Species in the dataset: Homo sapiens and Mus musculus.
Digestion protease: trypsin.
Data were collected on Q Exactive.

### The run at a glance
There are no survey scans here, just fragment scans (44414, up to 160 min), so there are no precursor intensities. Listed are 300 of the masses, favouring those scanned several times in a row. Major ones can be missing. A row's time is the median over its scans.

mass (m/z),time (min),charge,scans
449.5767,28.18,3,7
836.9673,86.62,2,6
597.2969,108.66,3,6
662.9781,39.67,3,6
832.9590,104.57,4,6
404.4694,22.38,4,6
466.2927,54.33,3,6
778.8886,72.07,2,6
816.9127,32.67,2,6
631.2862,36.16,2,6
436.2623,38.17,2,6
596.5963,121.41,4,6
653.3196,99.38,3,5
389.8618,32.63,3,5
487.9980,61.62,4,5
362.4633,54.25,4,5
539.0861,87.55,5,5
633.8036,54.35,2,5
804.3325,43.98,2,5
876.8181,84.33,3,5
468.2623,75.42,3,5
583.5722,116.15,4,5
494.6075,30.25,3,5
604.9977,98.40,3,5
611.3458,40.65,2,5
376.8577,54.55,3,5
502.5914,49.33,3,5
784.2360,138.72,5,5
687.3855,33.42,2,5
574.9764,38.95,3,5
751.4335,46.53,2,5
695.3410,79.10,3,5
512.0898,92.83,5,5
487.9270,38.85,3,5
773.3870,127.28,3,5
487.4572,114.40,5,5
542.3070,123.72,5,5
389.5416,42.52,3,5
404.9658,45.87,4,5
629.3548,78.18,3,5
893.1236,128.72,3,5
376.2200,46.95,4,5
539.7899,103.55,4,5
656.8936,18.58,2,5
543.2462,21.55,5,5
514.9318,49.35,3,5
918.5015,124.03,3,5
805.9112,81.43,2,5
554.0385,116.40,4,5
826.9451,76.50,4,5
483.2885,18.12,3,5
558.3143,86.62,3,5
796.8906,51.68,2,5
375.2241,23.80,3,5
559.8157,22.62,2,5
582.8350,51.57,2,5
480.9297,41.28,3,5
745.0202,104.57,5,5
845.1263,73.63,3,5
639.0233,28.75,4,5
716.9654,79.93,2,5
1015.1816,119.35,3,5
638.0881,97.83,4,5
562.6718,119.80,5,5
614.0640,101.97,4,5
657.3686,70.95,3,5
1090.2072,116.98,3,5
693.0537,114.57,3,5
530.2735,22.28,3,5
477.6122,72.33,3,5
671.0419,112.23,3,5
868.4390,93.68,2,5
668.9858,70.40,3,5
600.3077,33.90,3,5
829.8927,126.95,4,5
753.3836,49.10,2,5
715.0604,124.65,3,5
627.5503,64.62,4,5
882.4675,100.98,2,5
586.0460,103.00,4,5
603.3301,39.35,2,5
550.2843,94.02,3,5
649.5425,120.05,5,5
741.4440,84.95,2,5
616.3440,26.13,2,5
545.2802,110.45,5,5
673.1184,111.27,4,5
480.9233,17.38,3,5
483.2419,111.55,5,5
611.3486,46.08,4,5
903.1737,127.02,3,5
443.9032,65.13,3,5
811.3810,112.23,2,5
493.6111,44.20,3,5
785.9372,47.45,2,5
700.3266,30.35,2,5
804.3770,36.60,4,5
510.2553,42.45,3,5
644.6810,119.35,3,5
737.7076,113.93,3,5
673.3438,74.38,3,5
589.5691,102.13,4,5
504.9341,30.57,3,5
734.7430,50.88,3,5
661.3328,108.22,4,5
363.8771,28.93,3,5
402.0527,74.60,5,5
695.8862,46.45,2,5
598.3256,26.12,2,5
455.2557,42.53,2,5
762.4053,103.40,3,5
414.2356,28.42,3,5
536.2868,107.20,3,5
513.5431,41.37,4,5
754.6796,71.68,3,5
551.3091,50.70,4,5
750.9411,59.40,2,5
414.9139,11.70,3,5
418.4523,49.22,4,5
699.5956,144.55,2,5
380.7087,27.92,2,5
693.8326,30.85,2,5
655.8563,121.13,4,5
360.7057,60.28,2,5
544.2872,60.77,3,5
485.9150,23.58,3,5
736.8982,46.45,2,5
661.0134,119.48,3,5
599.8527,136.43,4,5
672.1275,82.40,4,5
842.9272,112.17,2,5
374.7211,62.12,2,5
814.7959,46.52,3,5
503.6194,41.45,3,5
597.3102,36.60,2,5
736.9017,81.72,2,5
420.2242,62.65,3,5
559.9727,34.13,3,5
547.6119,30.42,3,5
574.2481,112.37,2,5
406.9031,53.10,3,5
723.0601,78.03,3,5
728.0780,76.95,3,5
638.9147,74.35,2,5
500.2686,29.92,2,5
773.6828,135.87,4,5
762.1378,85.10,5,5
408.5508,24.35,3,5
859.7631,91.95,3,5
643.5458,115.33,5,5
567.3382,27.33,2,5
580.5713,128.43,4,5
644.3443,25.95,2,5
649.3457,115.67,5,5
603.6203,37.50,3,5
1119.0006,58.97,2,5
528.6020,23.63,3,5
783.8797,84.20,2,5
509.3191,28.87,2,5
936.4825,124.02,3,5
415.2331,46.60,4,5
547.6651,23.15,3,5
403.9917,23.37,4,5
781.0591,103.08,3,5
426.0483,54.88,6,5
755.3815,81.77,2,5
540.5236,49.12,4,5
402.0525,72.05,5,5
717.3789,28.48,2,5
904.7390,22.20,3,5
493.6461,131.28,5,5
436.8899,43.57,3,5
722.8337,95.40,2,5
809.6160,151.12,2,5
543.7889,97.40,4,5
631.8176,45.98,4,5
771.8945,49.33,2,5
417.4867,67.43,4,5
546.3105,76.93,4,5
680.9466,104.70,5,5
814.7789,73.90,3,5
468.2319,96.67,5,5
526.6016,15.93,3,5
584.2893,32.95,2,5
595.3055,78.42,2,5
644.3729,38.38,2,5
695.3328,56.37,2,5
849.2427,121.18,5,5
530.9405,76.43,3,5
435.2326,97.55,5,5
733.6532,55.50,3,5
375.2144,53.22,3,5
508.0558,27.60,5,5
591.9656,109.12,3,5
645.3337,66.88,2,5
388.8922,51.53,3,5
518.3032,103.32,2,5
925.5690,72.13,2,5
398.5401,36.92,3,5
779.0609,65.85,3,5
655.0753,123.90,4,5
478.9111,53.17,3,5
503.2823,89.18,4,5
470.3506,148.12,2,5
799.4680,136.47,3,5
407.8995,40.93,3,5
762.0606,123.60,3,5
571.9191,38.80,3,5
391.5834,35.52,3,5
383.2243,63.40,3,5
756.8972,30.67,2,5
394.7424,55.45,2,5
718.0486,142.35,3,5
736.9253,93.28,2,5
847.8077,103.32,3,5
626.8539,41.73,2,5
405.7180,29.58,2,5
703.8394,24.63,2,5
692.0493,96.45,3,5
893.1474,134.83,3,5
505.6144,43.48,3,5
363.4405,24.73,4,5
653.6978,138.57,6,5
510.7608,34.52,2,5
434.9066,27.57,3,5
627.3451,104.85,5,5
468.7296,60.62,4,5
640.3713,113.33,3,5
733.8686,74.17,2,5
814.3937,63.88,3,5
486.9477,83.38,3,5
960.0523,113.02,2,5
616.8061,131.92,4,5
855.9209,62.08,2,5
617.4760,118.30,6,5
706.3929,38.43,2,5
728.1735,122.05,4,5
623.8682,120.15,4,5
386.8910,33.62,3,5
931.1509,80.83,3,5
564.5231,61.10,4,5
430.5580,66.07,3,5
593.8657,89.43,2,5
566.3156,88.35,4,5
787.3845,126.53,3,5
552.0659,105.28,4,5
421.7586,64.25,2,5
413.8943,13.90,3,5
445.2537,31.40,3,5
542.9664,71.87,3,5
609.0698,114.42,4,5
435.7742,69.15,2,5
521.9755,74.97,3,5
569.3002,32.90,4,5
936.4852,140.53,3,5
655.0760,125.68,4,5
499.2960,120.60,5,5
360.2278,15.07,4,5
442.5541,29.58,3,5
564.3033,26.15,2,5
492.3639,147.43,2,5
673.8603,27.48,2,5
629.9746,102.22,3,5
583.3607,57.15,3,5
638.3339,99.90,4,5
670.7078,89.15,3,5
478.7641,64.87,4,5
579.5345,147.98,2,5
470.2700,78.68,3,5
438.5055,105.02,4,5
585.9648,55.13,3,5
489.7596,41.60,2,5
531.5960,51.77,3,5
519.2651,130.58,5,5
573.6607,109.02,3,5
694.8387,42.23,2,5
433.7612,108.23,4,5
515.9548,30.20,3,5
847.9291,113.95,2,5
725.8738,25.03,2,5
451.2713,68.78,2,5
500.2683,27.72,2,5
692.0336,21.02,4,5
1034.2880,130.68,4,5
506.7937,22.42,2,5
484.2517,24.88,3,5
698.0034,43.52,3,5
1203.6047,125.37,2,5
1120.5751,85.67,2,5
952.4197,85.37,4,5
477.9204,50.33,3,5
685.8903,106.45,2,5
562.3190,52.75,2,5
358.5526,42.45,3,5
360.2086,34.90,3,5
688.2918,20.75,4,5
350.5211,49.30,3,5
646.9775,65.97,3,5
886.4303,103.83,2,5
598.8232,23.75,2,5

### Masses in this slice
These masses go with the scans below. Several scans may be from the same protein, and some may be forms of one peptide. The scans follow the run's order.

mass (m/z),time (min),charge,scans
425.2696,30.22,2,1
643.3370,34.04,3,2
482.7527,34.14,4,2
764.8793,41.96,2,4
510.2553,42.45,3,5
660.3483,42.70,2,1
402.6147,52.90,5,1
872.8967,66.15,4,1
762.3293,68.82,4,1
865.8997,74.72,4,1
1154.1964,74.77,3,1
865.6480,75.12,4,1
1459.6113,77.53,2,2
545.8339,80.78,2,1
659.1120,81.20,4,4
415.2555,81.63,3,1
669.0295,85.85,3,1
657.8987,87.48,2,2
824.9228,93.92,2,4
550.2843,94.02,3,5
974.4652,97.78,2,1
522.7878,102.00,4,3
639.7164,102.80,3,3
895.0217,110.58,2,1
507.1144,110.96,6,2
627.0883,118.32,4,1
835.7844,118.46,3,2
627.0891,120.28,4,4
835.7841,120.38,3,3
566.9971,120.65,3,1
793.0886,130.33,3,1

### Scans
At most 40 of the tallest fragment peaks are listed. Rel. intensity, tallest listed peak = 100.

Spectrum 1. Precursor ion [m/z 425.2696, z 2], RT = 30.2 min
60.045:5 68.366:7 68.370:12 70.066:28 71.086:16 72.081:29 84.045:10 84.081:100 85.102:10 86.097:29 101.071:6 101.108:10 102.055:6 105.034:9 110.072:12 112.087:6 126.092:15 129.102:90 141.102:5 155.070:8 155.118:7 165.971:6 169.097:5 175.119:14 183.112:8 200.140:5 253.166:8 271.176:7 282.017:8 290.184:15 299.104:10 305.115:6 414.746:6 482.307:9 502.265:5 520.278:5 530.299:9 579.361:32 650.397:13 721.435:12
Annotated peaks:
y_1+: 175.12
y_4+: 482.31
y_5+: 579.36
y_5++: 290.18
y_6+: 650.40
y_7+: 721.44
b_2+: 200.14
b_3+: 271.18
b_2-NH3+: 183.11
b_3-H2O+: 253.17
a_1+: 101.11
immonium P: 70.07
immonium K-NH3: 84.08
immonium L/I: 86.10
immonium R-NH3: 112.09
Candidates:
* KAAPPLPR, 99%
Source protein: Isoform 2 of NADH dehydrogenase [ubiquinone] flavoprotein 3, mitochondrial (NDUFV3, P56181-2)

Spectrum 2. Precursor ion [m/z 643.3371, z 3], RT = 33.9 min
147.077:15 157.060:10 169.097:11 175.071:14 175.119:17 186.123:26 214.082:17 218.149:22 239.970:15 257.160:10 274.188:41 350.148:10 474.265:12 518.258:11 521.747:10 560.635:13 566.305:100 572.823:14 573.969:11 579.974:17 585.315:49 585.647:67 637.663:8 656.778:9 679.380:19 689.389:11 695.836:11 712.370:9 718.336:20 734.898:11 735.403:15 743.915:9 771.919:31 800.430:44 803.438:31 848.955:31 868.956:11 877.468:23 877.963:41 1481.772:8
Annotated peaks:
y_1+: 175.12
y_2+: 274.19
y_4+: 474.27
y_6+: 689.39
y_7+: 803.44
y_10++: 572.82
y_12++: 679.38
y_14++: 771.92
y_15++: 800.43
y_16++: 848.96
y_16+++: 566.31
y_17++: 877.47
y_17+++: 585.32
b_2+: 175.07
y_2-NH3+: 257.16
y_13-NH3++: 734.90
y_17-NH3++: 868.96
b_2-H2O+: 157.06
b_3-H2O+: 214.08
a_2+: 147.08
precursor-NH3+++: 637.66
y_17+++ iso1: 585.65
y_13-NH3++ iso1: 735.40
y_17++ iso1: 877.96
Candidates:
* SSGPGGQNVNKVNSKAEVR, 99%
Source protein: Large ribosomal subunit protein mL62 (MRPL58, Q14197)

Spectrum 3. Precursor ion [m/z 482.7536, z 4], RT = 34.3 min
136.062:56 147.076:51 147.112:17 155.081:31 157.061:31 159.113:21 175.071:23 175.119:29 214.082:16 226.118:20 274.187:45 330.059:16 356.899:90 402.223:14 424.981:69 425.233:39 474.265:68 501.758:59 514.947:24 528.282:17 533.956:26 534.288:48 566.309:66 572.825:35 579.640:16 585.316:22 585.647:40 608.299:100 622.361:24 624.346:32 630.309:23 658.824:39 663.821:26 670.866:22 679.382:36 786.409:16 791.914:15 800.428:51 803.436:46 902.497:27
Same neutral mass as scan 2, in a different charge state and at about the same time. The peaks in common include scan 2's y_2+, y_4+, y_7+, y_10++, y_12++, y_15++, y_16+++ and y_17+++.
Annotated peaks:
y_1+: 175.12
y_2+: 274.19
y_4+: 474.27
y_7+: 803.44
y_7++: 402.22
y_8+: 902.50
y_10++: 572.83
y_11++: 622.36
y_12++: 679.38
y_14+++: 514.95
y_15++: 800.43
y_15+++: 533.96
y_16+++: 566.31
y_16++++: 424.98
y_17+++: 585.32
b_2+: 175.07
b_14++: 663.82
y_7-NH3+: 786.41
y_12-NH3++: 670.87
y_15-NH3++: 791.91
b_2-H2O+: 157.06
b_3-H2O+: 214.08
a_2+: 147.08
GP internal: 155.08
y_16++++ iso1: 425.23
y_15+++ iso1: 534.29
y_17+++ iso1: 585.65
Candidates:
* SSGPGGQNVNKVNSKAEVR, 99%
Source protein: Large ribosomal subunit protein mL62 (MRPL58, Q14197)

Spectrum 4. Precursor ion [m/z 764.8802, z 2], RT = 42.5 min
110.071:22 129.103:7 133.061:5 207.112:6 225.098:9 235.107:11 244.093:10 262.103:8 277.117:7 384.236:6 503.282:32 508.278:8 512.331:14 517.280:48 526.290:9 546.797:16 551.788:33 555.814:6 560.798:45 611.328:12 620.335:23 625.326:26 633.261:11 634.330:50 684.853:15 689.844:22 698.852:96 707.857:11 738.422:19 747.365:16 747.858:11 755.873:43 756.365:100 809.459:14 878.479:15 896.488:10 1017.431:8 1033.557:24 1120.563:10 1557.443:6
Annotated peaks:
y_1+: 133.06
y_2+: 262.10
y_5+: 633.26
y_9+: 1017.43
y_12++: 707.86
b_4+: 384.24
b_5+: 512.33
b_7+: 738.42
b_8+: 809.46
b_9+: 896.49
b_10+: 1033.56
b_10++: 517.28
b_11++: 560.80
b_12++: 634.33
b_13++: 698.85
y_2-H2O+: 244.09
b_9-H2O+: 878.48
b_10-H2O++: 508.28
b_11-H2O++: 551.79
b_12-H2O++: 625.33
b_13-H2O++: 689.84
precursor-H2O++: 755.87
precursor-NH3++: 756.37
SF-CO internal: 207.11
SH internal: 225.10
SF internal: 235.11
FE internal: 277.12
immonium H: 110.07
Candidates:
* GGLRKPEASHSFEN, 99%
Source protein: Isoform 2 of NADH dehydrogenase [ubiquinone] flavoprotein 3, mitochondrial (NDUFV3, P56181-2)

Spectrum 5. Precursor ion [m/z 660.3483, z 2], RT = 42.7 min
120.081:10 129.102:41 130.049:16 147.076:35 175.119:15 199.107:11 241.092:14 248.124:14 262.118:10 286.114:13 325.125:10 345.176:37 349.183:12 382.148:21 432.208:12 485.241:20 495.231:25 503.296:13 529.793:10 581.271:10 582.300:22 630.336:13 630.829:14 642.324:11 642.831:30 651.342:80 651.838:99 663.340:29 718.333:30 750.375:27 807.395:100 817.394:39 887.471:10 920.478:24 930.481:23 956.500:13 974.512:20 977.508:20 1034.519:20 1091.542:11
Annotated peaks:
y_1+: 175.12
y_5+: 581.27
y_6+: 718.33
y_7+: 817.39
y_8+: 930.48
y_9++: 529.79
b_2+: 262.12
b_4+: 503.30
precursor-H2O++: 651.34
precursor-NH3++: 651.84
immonium F: 120.08
Candidates:
* FNKIVHSSMTR, 99%
Source protein: Serine/threonine-protein phosphatase PGAM5, mitochondrial (PGAM5, Q96HS1)
Likely co-fragmented peptide: KREQMLTSPTQ (2+), giving y_1+ 147.08, y_2+ 248.12, y_3+ 345.18, y_4+ 432.21, b_7+ 887.47, b_8+ 974.51

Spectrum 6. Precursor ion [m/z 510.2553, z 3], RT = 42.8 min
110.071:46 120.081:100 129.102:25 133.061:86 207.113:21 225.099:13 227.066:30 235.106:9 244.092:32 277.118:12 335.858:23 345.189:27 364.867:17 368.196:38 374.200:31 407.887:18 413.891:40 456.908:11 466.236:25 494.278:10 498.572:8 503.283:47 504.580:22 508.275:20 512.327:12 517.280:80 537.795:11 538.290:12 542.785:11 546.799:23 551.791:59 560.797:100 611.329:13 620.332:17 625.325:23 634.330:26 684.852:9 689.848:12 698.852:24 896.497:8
Same neutral mass as scan 4, in a different charge state and at about the same time. Recurring here: scan 4's b_5+, b_9+, b_10++, b_11++, b_12++, b_13++ and y_1+.
Annotated peaks:
y_1+: 133.06
b_5+: 512.33
b_9+: 896.50
b_10++: 517.28
b_11++: 560.80
b_12++: 634.33
b_13++: 698.85
y_2-H2O+: 244.09
b_10-H2O++: 508.28
b_11-H2O++: 551.79
b_12-H2O++: 625.33
b_13-H2O++: 689.85
precursor-NH3+++: 504.58
SF-CO internal: 207.11
SH internal: 225.10
SF internal: 235.11
FE internal: 277.12
immonium H: 110.07
immonium F: 120.08
Candidates:
* GGLRKPEASHSFEN, 90%
Source protein: Isoform 2 of NADH dehydrogenase [ubiquinone] flavoprotein 3, mitochondrial (NDUFV3, P56181-2)

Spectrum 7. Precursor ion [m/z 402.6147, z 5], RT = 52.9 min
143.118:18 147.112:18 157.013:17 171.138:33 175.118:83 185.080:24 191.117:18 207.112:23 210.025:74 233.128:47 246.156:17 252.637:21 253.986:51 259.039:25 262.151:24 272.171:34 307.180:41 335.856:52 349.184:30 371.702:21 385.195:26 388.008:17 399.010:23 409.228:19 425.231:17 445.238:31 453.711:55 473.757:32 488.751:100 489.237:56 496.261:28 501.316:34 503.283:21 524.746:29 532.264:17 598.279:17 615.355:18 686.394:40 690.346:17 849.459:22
Annotated peaks:
y_1+: 175.12
y_2+: 272.17
y_5++: 307.18
y_6++: 371.70
y_7++: 445.24
y_8++: 488.75
b_13-NH3++: 690.35
precursor-H2O^5: 399.01
Candidates:
* GGLRKPEASHSFENRAPR, 90%
Source protein: Isoform 2 of NADH dehydrogenase [ubiquinone] flavoprotein 3, mitochondrial (NDUFV3, P56181-2)

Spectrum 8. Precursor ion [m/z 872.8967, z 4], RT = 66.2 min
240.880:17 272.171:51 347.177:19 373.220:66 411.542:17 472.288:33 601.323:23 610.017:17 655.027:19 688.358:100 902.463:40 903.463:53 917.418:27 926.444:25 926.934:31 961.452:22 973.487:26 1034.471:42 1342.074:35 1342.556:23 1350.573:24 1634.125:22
Annotated peaks:
y_2+: 272.17
y_3+: 373.22
y_4+: 472.29
y_5+: 601.32
y_6+: 688.36
y_8+: 902.46
y_9+: 973.49
b_19++: 926.44
b_21++: 1034.47
b_27++: 1350.57
b_19-H2O++: 917.42
b_20-NH3++: 961.45
b_27-NH3++: 1342.07
y_8+ iso1: 903.46
Candidates:
* QVGRKVTSPSSSSSSSSSDSESDDEADVSEVTPR with an M+2 precursor, 90%
Source protein: Isoform 2 of NADH dehydrogenase [ubiquinone] flavoprotein 3, mitochondrial (NDUFV3, P56181-2)

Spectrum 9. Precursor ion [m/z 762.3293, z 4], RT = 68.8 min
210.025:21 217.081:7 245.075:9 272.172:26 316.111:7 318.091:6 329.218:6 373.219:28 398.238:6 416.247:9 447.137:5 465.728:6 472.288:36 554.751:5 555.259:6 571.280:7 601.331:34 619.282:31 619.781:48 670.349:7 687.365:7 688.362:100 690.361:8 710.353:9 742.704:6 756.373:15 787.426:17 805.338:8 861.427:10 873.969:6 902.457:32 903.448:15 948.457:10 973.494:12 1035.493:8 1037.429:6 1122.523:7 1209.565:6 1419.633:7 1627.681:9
Annotated peaks:
y_2+: 272.17
y_3+: 373.22
y_4+: 472.29
y_5+: 601.33
y_6+: 688.36
y_7+: 787.43
y_8+: 902.46
y_9+: 973.49
y_13+: 1419.63
b_3+: 329.22
b_4+: 416.25
b_7+: 687.37
b_9+: 861.43
b_10+: 948.46
b_11+: 1035.49
b_12+: 1122.52
b_13+: 1209.57
b_17+: 1627.68
b_21++: 1037.43
b_4-H2O+: 398.24
b_7-NH3+: 670.35
b_10-H2O++: 465.73
b_17-H2O++: 805.34
SE internal: 217.08
DE internal: 245.08
DEA internal: 316.11
SDD internal: 318.09
ESDD internal: 447.14
Candidates:
* KVTSPSSSSSSSSSDSESDDEADVSEVTPR, 99%
Source protein: Isoform 2 of NADH dehydrogenase [ubiquinone] flavoprotein 3, mitochondrial (NDUFV3, P56181-2)

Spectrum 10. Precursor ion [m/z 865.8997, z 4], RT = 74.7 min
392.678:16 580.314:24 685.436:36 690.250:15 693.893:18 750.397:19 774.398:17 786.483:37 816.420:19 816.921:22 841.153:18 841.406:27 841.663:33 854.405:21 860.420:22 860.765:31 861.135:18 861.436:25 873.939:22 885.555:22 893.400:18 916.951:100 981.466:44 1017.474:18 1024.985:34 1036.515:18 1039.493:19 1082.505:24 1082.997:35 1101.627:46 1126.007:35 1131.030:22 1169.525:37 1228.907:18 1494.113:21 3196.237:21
Annotated peaks:
y_6+: 685.44
y_7+: 786.48
y_8+: 885.56
y_10+: 1101.63
y_13++: 693.89
y_17++: 916.95
y_18++: 981.47
y_19++: 1024.99
y_20++: 1082.51
y_21++: 1126.01
y_22++: 1169.53
b_8+: 774.40
b_9+: 861.44
b_11-H2O+: 1017.47
precursor-H2O++++: 861.14
Candidates:
* KVTSPSSSSSSSSSDSESDDEADVSEVTPRVVSK with an M+1 precursor, 90%
Source protein: Isoform 2 of NADH dehydrogenase [ubiquinone] flavoprotein 3, mitochondrial (NDUFV3, P56181-2)

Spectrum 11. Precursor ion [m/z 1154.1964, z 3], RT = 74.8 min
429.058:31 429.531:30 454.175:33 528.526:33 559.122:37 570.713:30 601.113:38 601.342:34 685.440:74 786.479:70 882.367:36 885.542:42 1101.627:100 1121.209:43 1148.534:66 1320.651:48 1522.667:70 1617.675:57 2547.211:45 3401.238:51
Annotated peaks:
y_6+: 685.44
y_7+: 786.48
y_8+: 885.54
y_10+: 1101.63
y_30++: 1522.67
Candidates:
* KVTSPSSSSSSSSSDSESDDEADVSEVTPRVVSK with an M+1 precursor, 60%
Source protein: Isoform 2 of NADH dehydrogenase [ubiquinone] flavoprotein 3, mitochondrial (NDUFV3, P56181-2), if the peptide is right

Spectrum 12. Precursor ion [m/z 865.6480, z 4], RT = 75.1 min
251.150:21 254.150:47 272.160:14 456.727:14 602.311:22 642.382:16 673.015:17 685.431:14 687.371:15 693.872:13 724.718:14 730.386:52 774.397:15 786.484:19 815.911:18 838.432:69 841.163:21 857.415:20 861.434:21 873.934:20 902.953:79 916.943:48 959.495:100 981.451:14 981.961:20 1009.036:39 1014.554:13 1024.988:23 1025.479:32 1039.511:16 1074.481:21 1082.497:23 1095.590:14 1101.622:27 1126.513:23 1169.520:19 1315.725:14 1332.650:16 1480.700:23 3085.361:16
Relative to scan 9, the neutral mass is about 413.27 Da heavier. Recurring here: that scan's b_7+ and b_9+. Shifted by that mass: that scan's y_2+ to 685.43 (y_6+ here), y_3+ to 786.48 (y_7+ here), y_6+ to 1101.62 (y_10+ here), y_8+ to 1315.73 (y_12+ here).
Annotated peaks:
y_6+: 685.43
y_7+: 786.48
y_10+: 1101.62
y_12+: 1315.73
y_13++: 693.87
y_15++: 815.91
y_17++: 916.94
y_18++: 981.45
y_19++: 1024.99
y_20++: 1082.50
y_22++: 1169.52
b_7+: 687.37
b_8+: 774.40
b_9+: 861.43
y_18++ iso1: 981.96
Candidates:
* KVTSPSSSSSSSSSDSESDDEADVSEVTPRVVSK, 90%
Source protein: Isoform 2 of NADH dehydrogenase [ubiquinone] flavoprotein 3, mitochondrial (NDUFV3, P56181-2)

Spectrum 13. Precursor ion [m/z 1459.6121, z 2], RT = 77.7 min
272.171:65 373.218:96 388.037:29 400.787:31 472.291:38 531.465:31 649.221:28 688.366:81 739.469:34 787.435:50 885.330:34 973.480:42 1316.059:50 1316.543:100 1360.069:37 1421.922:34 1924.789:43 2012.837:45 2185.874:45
Compared with scan 9, the neutral mass is about 128.08 Da lighter. Shared peaks include scan 9's y_2+, y_3+, y_4+, y_6+, y_7+ and y_9+.
Annotated peaks:
y_2+: 272.17
y_3+: 373.22
y_4+: 472.29
y_6+: 688.37
y_7+: 787.44
y_9+: 973.48
y_18+: 1924.79
y_21+: 2185.87
y_26++: 1316.06
Candidates:
* VTSPSSSSSSSSSDSESDDEADVSEVTPR, 90%
Source protein: Isoform 2 of NADH dehydrogenase [ubiquinone] flavoprotein 3, mitochondrial (NDUFV3, P56181-2)

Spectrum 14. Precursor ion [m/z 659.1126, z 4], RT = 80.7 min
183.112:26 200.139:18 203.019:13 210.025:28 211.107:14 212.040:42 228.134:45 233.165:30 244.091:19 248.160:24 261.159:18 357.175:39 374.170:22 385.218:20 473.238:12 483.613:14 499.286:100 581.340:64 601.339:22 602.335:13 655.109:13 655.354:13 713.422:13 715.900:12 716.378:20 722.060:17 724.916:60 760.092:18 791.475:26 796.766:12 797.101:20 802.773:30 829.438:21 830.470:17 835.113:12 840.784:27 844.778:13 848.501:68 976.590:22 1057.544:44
Annotated peaks:
y_2+: 248.16
y_3+: 385.22
y_5+: 581.34
y_7+: 791.48
y_8+: 848.50
y_9+: 976.59
y_13++: 724.92
y_13+++: 483.61
y_19+++: 722.06
y_21+++: 802.77
y_22+++: 840.78
b_2+: 228.13
b_3+: 357.18
b_2-NH3+: 211.11
a_2+: 200.14
NE internal: 244.09
PFE internal: 374.17
KESQ internal: 473.24
Candidates:
* LNEIDKESQKPFEVKGPLPVHTK, 99%
Source protein: Isoform 2 of NADH dehydrogenase [ubiquinone] flavoprotein 3, mitochondrial (NDUFV3, P56181-2)

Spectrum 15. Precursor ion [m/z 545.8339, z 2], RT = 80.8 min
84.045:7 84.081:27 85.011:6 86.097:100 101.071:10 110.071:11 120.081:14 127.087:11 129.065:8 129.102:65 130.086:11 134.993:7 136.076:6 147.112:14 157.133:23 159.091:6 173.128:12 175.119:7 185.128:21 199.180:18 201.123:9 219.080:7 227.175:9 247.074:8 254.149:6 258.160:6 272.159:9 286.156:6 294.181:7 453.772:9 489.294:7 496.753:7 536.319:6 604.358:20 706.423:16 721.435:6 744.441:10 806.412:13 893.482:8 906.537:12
Annotated peaks:
y_1+: 147.11
y_4+: 536.32
y_6+: 706.42
y_8+: 906.54
y_8++: 453.77
y_9++: 489.29
b_2+: 185.13
b_3+: 272.16
y_1-H2O+: 129.10
y_1-NH3+: 130.09
b_3-H2O+: 254.15
a_2+: 157.13
SL-CO internal: 173.13
SL internal: 201.12
immonium K-NH3: 84.08
immonium L/I: 86.10
immonium F: 120.08
Candidates:
* LASLGLKFNK, 99%
Source protein: Serine/threonine-protein phosphatase PGAM5, mitochondrial (PGAM5, Q96HS1)

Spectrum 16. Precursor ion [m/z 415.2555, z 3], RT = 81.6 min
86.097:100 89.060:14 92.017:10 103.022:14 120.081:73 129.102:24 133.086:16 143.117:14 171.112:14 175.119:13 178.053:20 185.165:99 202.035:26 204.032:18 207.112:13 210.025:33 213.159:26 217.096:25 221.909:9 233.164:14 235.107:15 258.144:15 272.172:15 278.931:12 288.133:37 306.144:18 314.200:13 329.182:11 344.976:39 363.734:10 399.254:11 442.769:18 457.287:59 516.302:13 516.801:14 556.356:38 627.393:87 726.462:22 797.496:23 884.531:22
Annotated peaks:
y_1+: 175.12
y_2+: 272.17
y_4+: 457.29
y_5+: 556.36
y_6+: 627.39
y_6++: 314.20
y_7+: 726.46
y_7++: 363.73
y_8+: 797.50
y_8++: 399.25
y_9+: 884.53
y_9++: 442.77
y_10++: 516.30
b_2+: 213.16
a_2+: 185.17
AV-CO internal: 143.12
AV internal: 171.11
FS-CO internal: 207.11
FS-H2O internal: 217.10
FS internal: 235.11
SAV internal: 258.14
FSA-H2O internal: 288.13
FSA internal: 306.14
SAVA internal: 329.18
immonium L/I: 86.10
immonium F: 120.08
y_10++ iso1: 516.80
Candidates:
* VLFSAVAVGKPR, 99%
Source protein: Serine/threonine-protein phosphatase PGAM5, mitochondrial (PGAM5, Q96HS1)

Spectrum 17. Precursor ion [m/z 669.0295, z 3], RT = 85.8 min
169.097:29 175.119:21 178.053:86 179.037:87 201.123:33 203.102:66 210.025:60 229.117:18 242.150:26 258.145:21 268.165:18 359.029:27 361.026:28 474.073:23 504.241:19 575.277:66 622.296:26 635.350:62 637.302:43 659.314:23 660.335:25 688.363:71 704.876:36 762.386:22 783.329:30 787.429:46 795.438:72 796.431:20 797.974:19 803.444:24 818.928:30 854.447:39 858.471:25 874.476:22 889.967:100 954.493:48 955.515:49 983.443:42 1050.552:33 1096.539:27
Annotated peaks:
y_1+: 175.12
y_4+: 504.24
y_5+: 575.28
y_6+: 688.36
y_7+: 787.43
y_8+: 858.47
y_9+: 955.52
y_18++: 874.48
b_3+: 258.15
b_9+: 795.44
b_12+: 1050.55
PAV internal: 268.17
Candidates:
* SGLSAPPKGSPAPAVLAEEAR, 90%
Source protein: Isoform 2 of NADH dehydrogenase [ubiquinone] flavoprotein 3, mitochondrial (NDUFV3, P56181-2)

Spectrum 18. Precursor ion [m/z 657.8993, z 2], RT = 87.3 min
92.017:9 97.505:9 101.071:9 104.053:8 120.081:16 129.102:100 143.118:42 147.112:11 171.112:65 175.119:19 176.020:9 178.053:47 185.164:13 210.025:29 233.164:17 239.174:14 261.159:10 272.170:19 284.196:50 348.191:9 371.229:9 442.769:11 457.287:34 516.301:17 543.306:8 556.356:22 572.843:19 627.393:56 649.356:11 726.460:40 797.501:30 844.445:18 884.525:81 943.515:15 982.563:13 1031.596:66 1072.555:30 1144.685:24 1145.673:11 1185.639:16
Compared with scan 16, the neutral mass is about 71.04 Da heavier. Recurring here: scan 16's y_4+, y_5+, y_6+, y_7+, y_8+, y_9+, y_9++ and y_10++. Shifted by that mass: scan 16's b_2+ to 284.20 (b_3+ here).
Annotated peaks:
y_1+: 175.12
y_2+: 272.17
y_4+: 457.29
y_5+: 556.36
y_6+: 627.39
y_7+: 726.46
y_8+: 797.50
y_9+: 884.53
y_9++: 442.77
y_10+: 1031.60
y_10++: 516.30
y_11+: 1144.69
y_11++: 572.84
b_2+: 171.11
b_3+: 284.20
a_2+: 143.12
LF-CO internal: 233.16
LF internal: 261.16
LFS internal: 348.19
immonium F: 120.08
Candidates:
* AVLFSAVAVGKPR, 99%
Source protein: Serine/threonine-protein phosphatase PGAM5, mitochondrial (PGAM5, Q96HS1)

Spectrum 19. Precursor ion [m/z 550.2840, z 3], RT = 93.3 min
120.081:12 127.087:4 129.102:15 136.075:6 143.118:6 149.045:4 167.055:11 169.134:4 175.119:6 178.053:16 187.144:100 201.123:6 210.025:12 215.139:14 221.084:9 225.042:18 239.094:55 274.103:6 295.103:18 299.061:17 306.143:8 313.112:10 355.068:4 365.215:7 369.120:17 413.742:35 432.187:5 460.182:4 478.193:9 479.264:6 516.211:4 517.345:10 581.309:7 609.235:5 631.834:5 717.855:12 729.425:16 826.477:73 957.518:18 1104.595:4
Annotated peaks:
y_1+: 175.12
y_4+: 517.35
y_6+: 729.43
y_6++: 365.22
y_7+: 826.48
y_7++: 413.74
y_8+: 957.52
y_8++: 479.26
y_9+: 1104.60
y_10++: 581.31
y_11++: 631.83
y_13++: 717.86
b_2+: 215.14
a_2+: 187.14
GDT internal: 274.10
TGF internal: 306.14
immonium F: 120.08
Candidates:
* TLGDTGFMPPDKITR, 99%
Source protein: Serine/threonine-protein phosphatase PGAM5, mitochondrial (PGAM5, Q96HS1)

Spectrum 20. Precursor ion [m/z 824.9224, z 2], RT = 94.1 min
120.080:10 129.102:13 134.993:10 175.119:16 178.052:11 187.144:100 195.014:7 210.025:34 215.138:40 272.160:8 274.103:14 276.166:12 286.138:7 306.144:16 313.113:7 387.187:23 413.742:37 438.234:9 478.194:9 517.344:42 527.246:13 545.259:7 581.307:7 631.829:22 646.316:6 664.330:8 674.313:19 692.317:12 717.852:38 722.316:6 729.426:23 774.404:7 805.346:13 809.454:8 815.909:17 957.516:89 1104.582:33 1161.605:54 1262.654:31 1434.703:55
The same neutral mass as scan 19, at another charge. Recurring here: scan 19's y_4+, y_6+, y_7++, y_8+, y_9+, y_10++, y_11++ and y_13++.
Annotated peaks:
y_1+: 175.12
y_2+: 276.17
y_4+: 517.34
y_6+: 729.43
y_7++: 413.74
y_8+: 957.52
y_9+: 1104.58
y_10+: 1161.61
y_10++: 581.31
y_11+: 1262.65
y_11++: 631.83
y_13+: 1434.70
y_13++: 717.85
y_14++: 774.40
b_2+: 215.14
b_3+: 272.16
b_4+: 387.19
b_6+: 545.26
b_7+: 692.32
y_7-NH3+: 809.45
b_6-H2O+: 527.25
b_7-H2O+: 674.31
b_8-H2O+: 805.35
a_2+: 187.14
a_7+: 664.33
precursor-H2O++: 815.91
GDT internal: 274.10
LGD internal: 286.14
TGF internal: 306.14
PPDK internal: 438.23
immonium F: 120.08
Candidates:
* TLGDTGFMPPDKITR, 99%
Source protein: Serine/threonine-protein phosphatase PGAM5, mitochondrial (PGAM5, Q96HS1)

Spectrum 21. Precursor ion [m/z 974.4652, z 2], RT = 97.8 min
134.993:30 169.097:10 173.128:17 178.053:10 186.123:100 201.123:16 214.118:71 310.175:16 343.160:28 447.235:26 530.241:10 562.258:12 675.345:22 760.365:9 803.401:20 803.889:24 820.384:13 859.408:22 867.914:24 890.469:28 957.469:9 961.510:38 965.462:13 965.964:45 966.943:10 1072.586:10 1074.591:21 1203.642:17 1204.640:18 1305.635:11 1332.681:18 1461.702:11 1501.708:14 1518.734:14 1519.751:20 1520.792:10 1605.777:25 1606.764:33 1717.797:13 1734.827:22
Annotated peaks:
y_2+: 310.18
y_3+: 447.24
y_4+: 562.26
y_5+: 675.35
y_7+: 890.47
y_8+: 961.51
y_9+: 1074.59
y_10+: 1203.64
y_11+: 1332.68
y_12+: 1461.70
y_13+: 1518.73
y_14+: 1605.78
y_14++: 803.40
y_15+: 1734.83
y_15++: 867.91
b_2+: 214.12
b_3+: 343.16
b_14+: 1501.71
y_15-NH3+: 1717.80
y_15-NH3++: 859.41
a_2+: 186.12
precursor-H2O++: 965.46
precursor-NH3++: 965.96
y_10+ iso1: 1204.64
Candidates:
* NVESGEEELASKLDHYK, 99%
Source protein: Serine/threonine-protein phosphatase PGAM5, mitochondrial (PGAM5, Q96HS1)

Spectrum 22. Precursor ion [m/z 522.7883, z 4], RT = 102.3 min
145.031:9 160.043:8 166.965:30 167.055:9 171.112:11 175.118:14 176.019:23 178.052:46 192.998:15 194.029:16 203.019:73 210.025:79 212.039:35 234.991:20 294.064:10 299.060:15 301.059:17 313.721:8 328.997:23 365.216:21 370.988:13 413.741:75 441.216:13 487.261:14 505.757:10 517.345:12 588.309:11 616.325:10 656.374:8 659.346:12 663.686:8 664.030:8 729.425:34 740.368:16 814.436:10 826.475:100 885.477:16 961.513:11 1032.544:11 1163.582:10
Against scan 20, this peptide measures about 439.29 Da heavier. Shared peaks include that scan's y_1+, y_4+ and y_6+. Shifted by that mass: that scan's b_4+ to 826.48 (b_8+ here).
Annotated peaks:
y_1+: 175.12
y_4+: 517.35
y_6+: 729.43
y_6++: 365.22
y_18+++: 663.69
b_2+: 171.11
b_8+: 826.48
b_8++: 413.74
Candidates:
* VALRTLGDTGFMPPDKITR, 90%
Source protein: Serine/threonine-protein phosphatase PGAM5, mitochondrial (PGAM5, Q96HS1)

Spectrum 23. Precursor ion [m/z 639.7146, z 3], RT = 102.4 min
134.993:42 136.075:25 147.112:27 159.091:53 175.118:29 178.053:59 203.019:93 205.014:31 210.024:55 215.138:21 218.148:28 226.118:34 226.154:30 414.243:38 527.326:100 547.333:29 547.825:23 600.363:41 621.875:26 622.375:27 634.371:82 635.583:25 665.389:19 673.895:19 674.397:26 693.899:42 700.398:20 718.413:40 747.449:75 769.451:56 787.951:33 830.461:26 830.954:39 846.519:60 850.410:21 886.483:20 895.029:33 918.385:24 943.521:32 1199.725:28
Annotated peaks:
y_1+: 147.11
y_4+: 547.33
y_5+: 634.37
y_6+: 747.45
y_7+: 846.52
y_10+: 1199.73
y_10++: 600.36
y_11++: 673.90
y_13++: 787.95
y_15++: 895.03
b_6+: 718.41
b_8+: 943.52
y_11-NH3++: 665.39
b_6-H2O+: 700.40
y_11++ iso1: 674.40
Candidates:
* KTLVEFPQKVLSPFRK, 99%
Source protein: Isoform 2 of NADH dehydrogenase [ubiquinone] flavoprotein 3, mitochondrial (NDUFV3, P56181-2)

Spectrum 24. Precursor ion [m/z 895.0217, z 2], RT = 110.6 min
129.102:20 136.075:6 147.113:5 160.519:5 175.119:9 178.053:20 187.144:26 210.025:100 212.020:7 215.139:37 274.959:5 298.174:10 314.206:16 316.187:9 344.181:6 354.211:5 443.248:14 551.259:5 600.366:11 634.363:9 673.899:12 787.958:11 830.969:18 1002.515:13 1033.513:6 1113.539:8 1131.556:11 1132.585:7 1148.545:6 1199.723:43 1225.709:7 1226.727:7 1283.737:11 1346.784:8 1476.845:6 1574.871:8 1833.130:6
Relative to scan 23, the neutral mass is about 128.09 Da lighter. The peaks in common include scan 23's y_1+, y_5+, y_10+, y_10++, y_11++ and y_13++.
Annotated peaks:
y_1+: 147.11
y_5+: 634.36
y_10+: 1199.72
y_10++: 600.37
y_11+: 1346.78
y_11++: 673.90
y_13++: 787.96
b_2+: 215.14
b_3+: 314.21
b_4+: 443.25
y_1-H2O+: 129.10
a_2+: 187.14
LSP internal: 298.17
PQK internal: 354.21
Candidates:
* TLVEFPQKVLSPFRK, 90%
Source protein: Isoform 2 of NADH dehydrogenase [ubiquinone] flavoprotein 3, mitochondrial (NDUFV3, P56181-2)

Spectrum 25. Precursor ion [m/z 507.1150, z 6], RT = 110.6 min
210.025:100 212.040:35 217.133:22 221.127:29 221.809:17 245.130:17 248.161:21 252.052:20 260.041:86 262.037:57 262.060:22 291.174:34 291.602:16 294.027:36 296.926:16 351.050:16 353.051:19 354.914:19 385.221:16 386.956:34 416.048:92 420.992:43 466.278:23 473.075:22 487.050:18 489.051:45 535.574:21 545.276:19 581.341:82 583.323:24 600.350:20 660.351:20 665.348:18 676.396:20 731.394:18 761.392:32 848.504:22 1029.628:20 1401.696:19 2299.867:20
Relative to scan 14, the neutral mass is about 404.23 Da heavier. Shared peaks include scan 14's y_2+, y_3+, y_5+ and y_8+. Moved by the same mass: scan 14's b_3+ to 761.39 (b_6+ here).
Annotated peaks:
y_2+: 248.16
y_3+: 385.22
y_5+: 581.34
y_5++: 291.17
y_8+: 848.50
y_12++: 676.40
b_6+: 761.39
y_4-H2O+: 466.28
a_2+: 221.13
Candidates:
* TFRLNEIDKESQKPFEVKGPLPVHTK, 60%
Source protein: Isoform 2 of NADH dehydrogenase [ubiquinone] flavoprotein 3, mitochondrial (NDUFV3, P56181-2), if the peptide is right

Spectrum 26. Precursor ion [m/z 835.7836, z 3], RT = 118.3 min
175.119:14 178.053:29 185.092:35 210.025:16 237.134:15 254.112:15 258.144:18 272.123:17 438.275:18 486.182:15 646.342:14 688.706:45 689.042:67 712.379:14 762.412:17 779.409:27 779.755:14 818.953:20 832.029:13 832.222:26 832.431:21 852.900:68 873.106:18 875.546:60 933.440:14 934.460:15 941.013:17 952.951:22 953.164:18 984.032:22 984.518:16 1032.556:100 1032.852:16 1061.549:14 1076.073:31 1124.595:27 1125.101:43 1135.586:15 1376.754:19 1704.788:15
Annotated peaks:
y_7+: 875.55
y_7++: 438.28
y_12+: 1376.75
y_13++: 762.41
y_14++: 818.95
y_18++: 984.03
y_19++: 1032.56
y_20++: 1076.07
y_21++: 1124.60
b_3+: 258.14
SPS-H2O internal: 254.11
SPS internal: 272.12
y_21++ iso1: 1125.10
Candidates:
* VASPSPSGSVLFTDEGVPKFLSRK, 90%
Source protein: Isoform 2 of NADH dehydrogenase [ubiquinone] flavoprotein 3, mitochondrial (NDUFV3, P56181-2)

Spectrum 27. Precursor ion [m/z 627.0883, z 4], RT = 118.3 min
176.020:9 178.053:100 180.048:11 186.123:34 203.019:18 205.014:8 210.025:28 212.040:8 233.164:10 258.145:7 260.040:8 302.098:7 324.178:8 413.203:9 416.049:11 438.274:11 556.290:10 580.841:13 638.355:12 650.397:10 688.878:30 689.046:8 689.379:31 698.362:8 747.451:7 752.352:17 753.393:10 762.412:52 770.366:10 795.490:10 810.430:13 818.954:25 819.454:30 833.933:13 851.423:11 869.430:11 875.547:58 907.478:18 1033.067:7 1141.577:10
Same neutral mass as scan 26, in a different charge state and at about the same time. The peaks in common include that scan's b_3+, y_7+, y_7++, y_13++ and y_14++.
Annotated peaks:
y_5+: 650.40
y_7+: 875.55
y_7++: 438.27
y_10++: 580.84
y_11++: 638.36
y_12++: 688.88
y_13++: 762.41
y_14++: 818.95
b_3+: 258.15
b_9+: 770.37
b_10+: 869.43
b_9-H2O+: 752.35
b_10-H2O+: 851.42
DEG internal: 302.10
y_12++ iso1: 689.38
y_14++ iso1: 819.45
Candidates:
* VASPSPSGSVLFTDEGVPKFLSRK, 90%
Source protein: Isoform 2 of NADH dehydrogenase [ubiquinone] flavoprotein 3, mitochondrial (NDUFV3, P56181-2)

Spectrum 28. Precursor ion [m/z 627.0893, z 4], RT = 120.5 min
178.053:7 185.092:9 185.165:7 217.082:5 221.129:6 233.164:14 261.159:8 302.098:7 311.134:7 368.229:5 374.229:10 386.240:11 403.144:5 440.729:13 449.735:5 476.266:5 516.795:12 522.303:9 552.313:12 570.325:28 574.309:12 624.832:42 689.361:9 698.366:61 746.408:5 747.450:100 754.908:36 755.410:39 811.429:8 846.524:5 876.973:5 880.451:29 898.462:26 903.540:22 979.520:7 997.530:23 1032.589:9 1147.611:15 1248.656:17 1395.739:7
Annotated peaks:
y_4+: 522.30
y_6+: 747.45
y_6++: 374.23
y_7+: 846.52
y_8+: 903.54
y_9+: 1032.59
y_9++: 516.80
y_10+: 1147.61
y_10++: 574.31
y_11+: 1248.66
y_11++: 624.83
y_12++: 698.37
y_13++: 754.91
b_4+: 386.24
b_6+: 570.33
b_9+: 811.43
b_10+: 898.46
b_10++: 449.74
b_11+: 997.53
y_12-H2O++: 689.36
b_4-H2O+: 368.23
b_6-H2O+: 552.31
b_10-H2O+: 880.45
b_10-H2O++: 440.73
b_11-H2O+: 979.52
SP internal: 185.09
TD internal: 217.08
LF-CO internal: 233.16
LF internal: 261.16
DEG internal: 302.10
TDEG internal: 403.14
y_13++ iso1: 755.41
Candidates:
* KVASPSPSGSVLFTDEGVPKFLSR, 99%
Source protein: Isoform 2 of NADH dehydrogenase [ubiquinone] flavoprotein 3, mitochondrial (NDUFV3, P56181-2)

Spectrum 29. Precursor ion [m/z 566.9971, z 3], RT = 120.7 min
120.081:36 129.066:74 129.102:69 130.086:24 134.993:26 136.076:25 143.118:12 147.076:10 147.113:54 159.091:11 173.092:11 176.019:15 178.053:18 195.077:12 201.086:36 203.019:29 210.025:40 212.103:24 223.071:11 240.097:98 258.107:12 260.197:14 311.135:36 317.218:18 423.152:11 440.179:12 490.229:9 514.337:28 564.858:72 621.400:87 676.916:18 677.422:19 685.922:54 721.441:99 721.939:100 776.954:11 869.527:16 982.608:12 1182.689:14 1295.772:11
Annotated peaks:
y_1+: 147.11
y_2+: 260.20
y_3+: 317.22
y_10++: 514.34
y_11++: 564.86
y_12++: 621.40
y_13++: 685.92
y_14++: 721.44
b_2+: 258.11
y_1-H2O+: 129.10
y_1-NH3+: 130.09
y_13-H2O++: 676.92
b_2-H2O+: 240.10
b_3-H2O+: 311.14
b_4-H2O+: 440.18
AE-CO internal: 173.09
AE internal: 201.09
y_13-H2O++ iso1: 677.42
y_14++ iso1: 721.94
Candidates:
* EQAELTGLRLASLGLK, 99%
Source protein: Serine/threonine-protein phosphatase PGAM5, mitochondrial (PGAM5, Q96HS1)

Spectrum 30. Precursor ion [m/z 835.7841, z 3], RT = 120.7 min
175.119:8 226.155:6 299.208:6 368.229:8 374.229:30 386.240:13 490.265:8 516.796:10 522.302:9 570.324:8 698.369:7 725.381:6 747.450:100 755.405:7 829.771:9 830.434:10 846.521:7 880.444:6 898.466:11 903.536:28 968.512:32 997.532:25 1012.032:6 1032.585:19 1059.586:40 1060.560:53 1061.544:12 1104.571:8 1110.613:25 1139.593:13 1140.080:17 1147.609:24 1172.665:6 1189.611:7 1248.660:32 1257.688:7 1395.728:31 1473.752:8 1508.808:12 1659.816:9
Same neutral mass as scan 28, in a different charge state and at about the same time. Shared peaks include that scan's y_6++, y_7+, y_8+, y_9+, y_9++, y_10+, y_11+ and y_12++.
Annotated peaks:
y_1+: 175.12
y_4+: 522.30
y_6+: 747.45
y_6++: 374.23
y_7+: 846.52
y_8+: 903.54
y_9+: 1032.59
y_9++: 516.80
y_10+: 1147.61
y_11+: 1248.66
y_12+: 1395.73
y_12++: 698.37
y_13+: 1508.81
y_18++: 968.51
y_19++: 1012.03
y_20++: 1060.56
y_22++: 1139.59
b_3+: 299.21
b_4+: 386.24
b_6+: 570.32
b_10+: 898.47
b_11+: 997.53
b_12+: 1110.61
b_13+: 1257.69
b_15+: 1473.75
b_17+: 1659.82
b_4-H2O+: 368.23
b_10-H2O+: 880.44
b_11-H2O++: 490.27
precursor-H2O+++: 829.77
PK internal: 226.16
Candidates:
* KVASPSPSGSVLFTDEGVPKFLSR, 99%
Source protein: Isoform 2 of NADH dehydrogenase [ubiquinone] flavoprotein 3, mitochondrial (NDUFV3, P56181-2)

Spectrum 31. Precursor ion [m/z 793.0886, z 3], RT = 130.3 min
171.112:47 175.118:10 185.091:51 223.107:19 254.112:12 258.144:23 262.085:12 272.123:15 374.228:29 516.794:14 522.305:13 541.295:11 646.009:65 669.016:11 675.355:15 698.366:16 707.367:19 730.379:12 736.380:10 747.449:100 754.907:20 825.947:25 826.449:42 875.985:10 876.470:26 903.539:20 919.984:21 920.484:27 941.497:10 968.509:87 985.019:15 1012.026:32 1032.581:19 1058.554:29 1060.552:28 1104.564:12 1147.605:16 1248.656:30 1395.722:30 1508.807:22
Relative to scan 27, the neutral mass is about 128.08 Da lighter. Shared peaks include that scan's b_3+. Shifted by that mass, divided by the ion's charge: that scan's y_5+ to 522.31 (y_4+ here), y_7++ to 374.23 (y_6++ here), y_10++ to 516.79 (y_9++ here), y_13++ to 698.37 (y_12++ here), y_14++ to 754.91 (y_13++ here).
Annotated peaks:
y_1+: 175.12
y_4+: 522.31
y_6+: 747.45
y_6++: 374.23
y_8+: 903.54
y_9+: 1032.58
y_9++: 516.79
y_10+: 1147.61
y_11+: 1248.66
y_12+: 1395.72
y_12++: 698.37
y_13+: 1508.81
y_13++: 754.91
y_16++: 876.47
y_17++: 919.98
y_18++: 968.51
y_19++: 1012.03
y_20++: 1060.55
y_20+++: 707.37
y_21+++: 736.38
b_2+: 171.11
b_3+: 258.14
b_21++: 1058.55
SP internal: 185.09
SPS-H2O internal: 254.11
SPS internal: 272.12
PSGSVL internal: 541.30
y_17++ iso1: 920.48
Candidates:
* VASPSPSGSVLFTDEGVPKFLSR, 99%
Source protein: Isoform 2 of NADH dehydrogenase [ubiquinone] flavoprotein 3, mitochondrial (NDUFV3, P56181-2)

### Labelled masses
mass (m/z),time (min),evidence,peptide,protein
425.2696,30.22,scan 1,KAAPPLPR,NDUFV3
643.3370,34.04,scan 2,SSGPGGQNVNKVNSKAEVR,MRPL58
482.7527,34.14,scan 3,SSGPGGQNVNKVNSKAEVR,MRPL58
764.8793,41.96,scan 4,GGLRKPEASHSFEN,NDUFV3
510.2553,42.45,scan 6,GGLRKPEASHSFEN,NDUFV3
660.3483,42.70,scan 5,FNKIVHSSMTR,PGAM5
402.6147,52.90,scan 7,GGLRKPEASHSFENRAPR,NDUFV3
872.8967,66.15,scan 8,QVGRKVTSPSSSSSSSSSDSESDDEADVSEVTPR with an M+2 precursor,NDUFV3
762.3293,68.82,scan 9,KVTSPSSSSSSSSSDSESDDEADVSEVTPR,NDUFV3
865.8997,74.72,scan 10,KVTSPSSSSSSSSSDSESDDEADVSEVTPRVVSK with an M+1 precursor,NDUFV3
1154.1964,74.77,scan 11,KVTSPSSSSSSSSSDSESDDEADVSEVTPRVVSK with an M+1 precursor (uncertain),"NDUFV3, if the peptide is right"
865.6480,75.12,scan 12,KVTSPSSSSSSSSSDSESDDEADVSEVTPRVVSK,NDUFV3
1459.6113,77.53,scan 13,VTSPSSSSSSSSSDSESDDEADVSEVTPR,NDUFV3
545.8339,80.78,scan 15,LASLGLKFNK,PGAM5
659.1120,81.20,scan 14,LNEIDKESQKPFEVKGPLPVHTK,NDUFV3
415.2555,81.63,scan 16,VLFSAVAVGKPR,PGAM5
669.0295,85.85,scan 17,SGLSAPPKGSPAPAVLAEEAR,NDUFV3
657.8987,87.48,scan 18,AVLFSAVAVGKPR,PGAM5
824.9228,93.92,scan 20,TLGDTGFMPPDKITR,PGAM5
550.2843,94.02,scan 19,TLGDTGFMPPDKITR,PGAM5
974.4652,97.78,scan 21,NVESGEEELASKLDHYK,PGAM5
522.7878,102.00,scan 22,VALRTLGDTGFMPPDKITR,PGAM5
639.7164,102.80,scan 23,KTLVEFPQKVLSPFRK,NDUFV3
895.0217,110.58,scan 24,TLVEFPQKVLSPFRK,NDUFV3
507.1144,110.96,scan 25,TFRLNEIDKESQKPFEVKGPLPVHTK (uncertain),"NDUFV3, if the peptide is right"
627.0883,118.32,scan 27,VASPSPSGSVLFTDEGVPKFLSRK,NDUFV3
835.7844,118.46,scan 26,VASPSPSGSVLFTDEGVPKFLSRK,NDUFV3
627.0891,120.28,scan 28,KVASPSPSGSVLFTDEGVPKFLSR,NDUFV3
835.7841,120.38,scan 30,KVASPSPSGSVLFTDEGVPKFLSR,NDUFV3
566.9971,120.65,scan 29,EQAELTGLRLASLGLK,PGAM5
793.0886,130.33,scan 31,VASPSPSGSVLFTDEGVPKFLSR,NDUFV3

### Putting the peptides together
- Scans 1, 4, 6, 7, 8, 9, 10, 12, 13, 14, 17, 23, 24, 26, 27, 28, 30 and 31: 14 peptides of Isoform 2 of NADH dehydrogenase [ubiquinone] flavoprotein 3, mitochondrial (NDUFV3, P56181-2). These scans cover residues 95-134, 143-180, 183-200, 274-317 and 344-351 of its 473 residues. Scans 11 and 25 may belong here too.
- Scans 5, 15, 16, 18, 19, 20, 21, 22 and 29: 8 peptides of Serine/threonine-protein phosphatase PGAM5, mitochondrial (PGAM5, Q96HS1). These scans cover residues 20-32, 77-93, 126-152 and 270-288 of its 289 residues.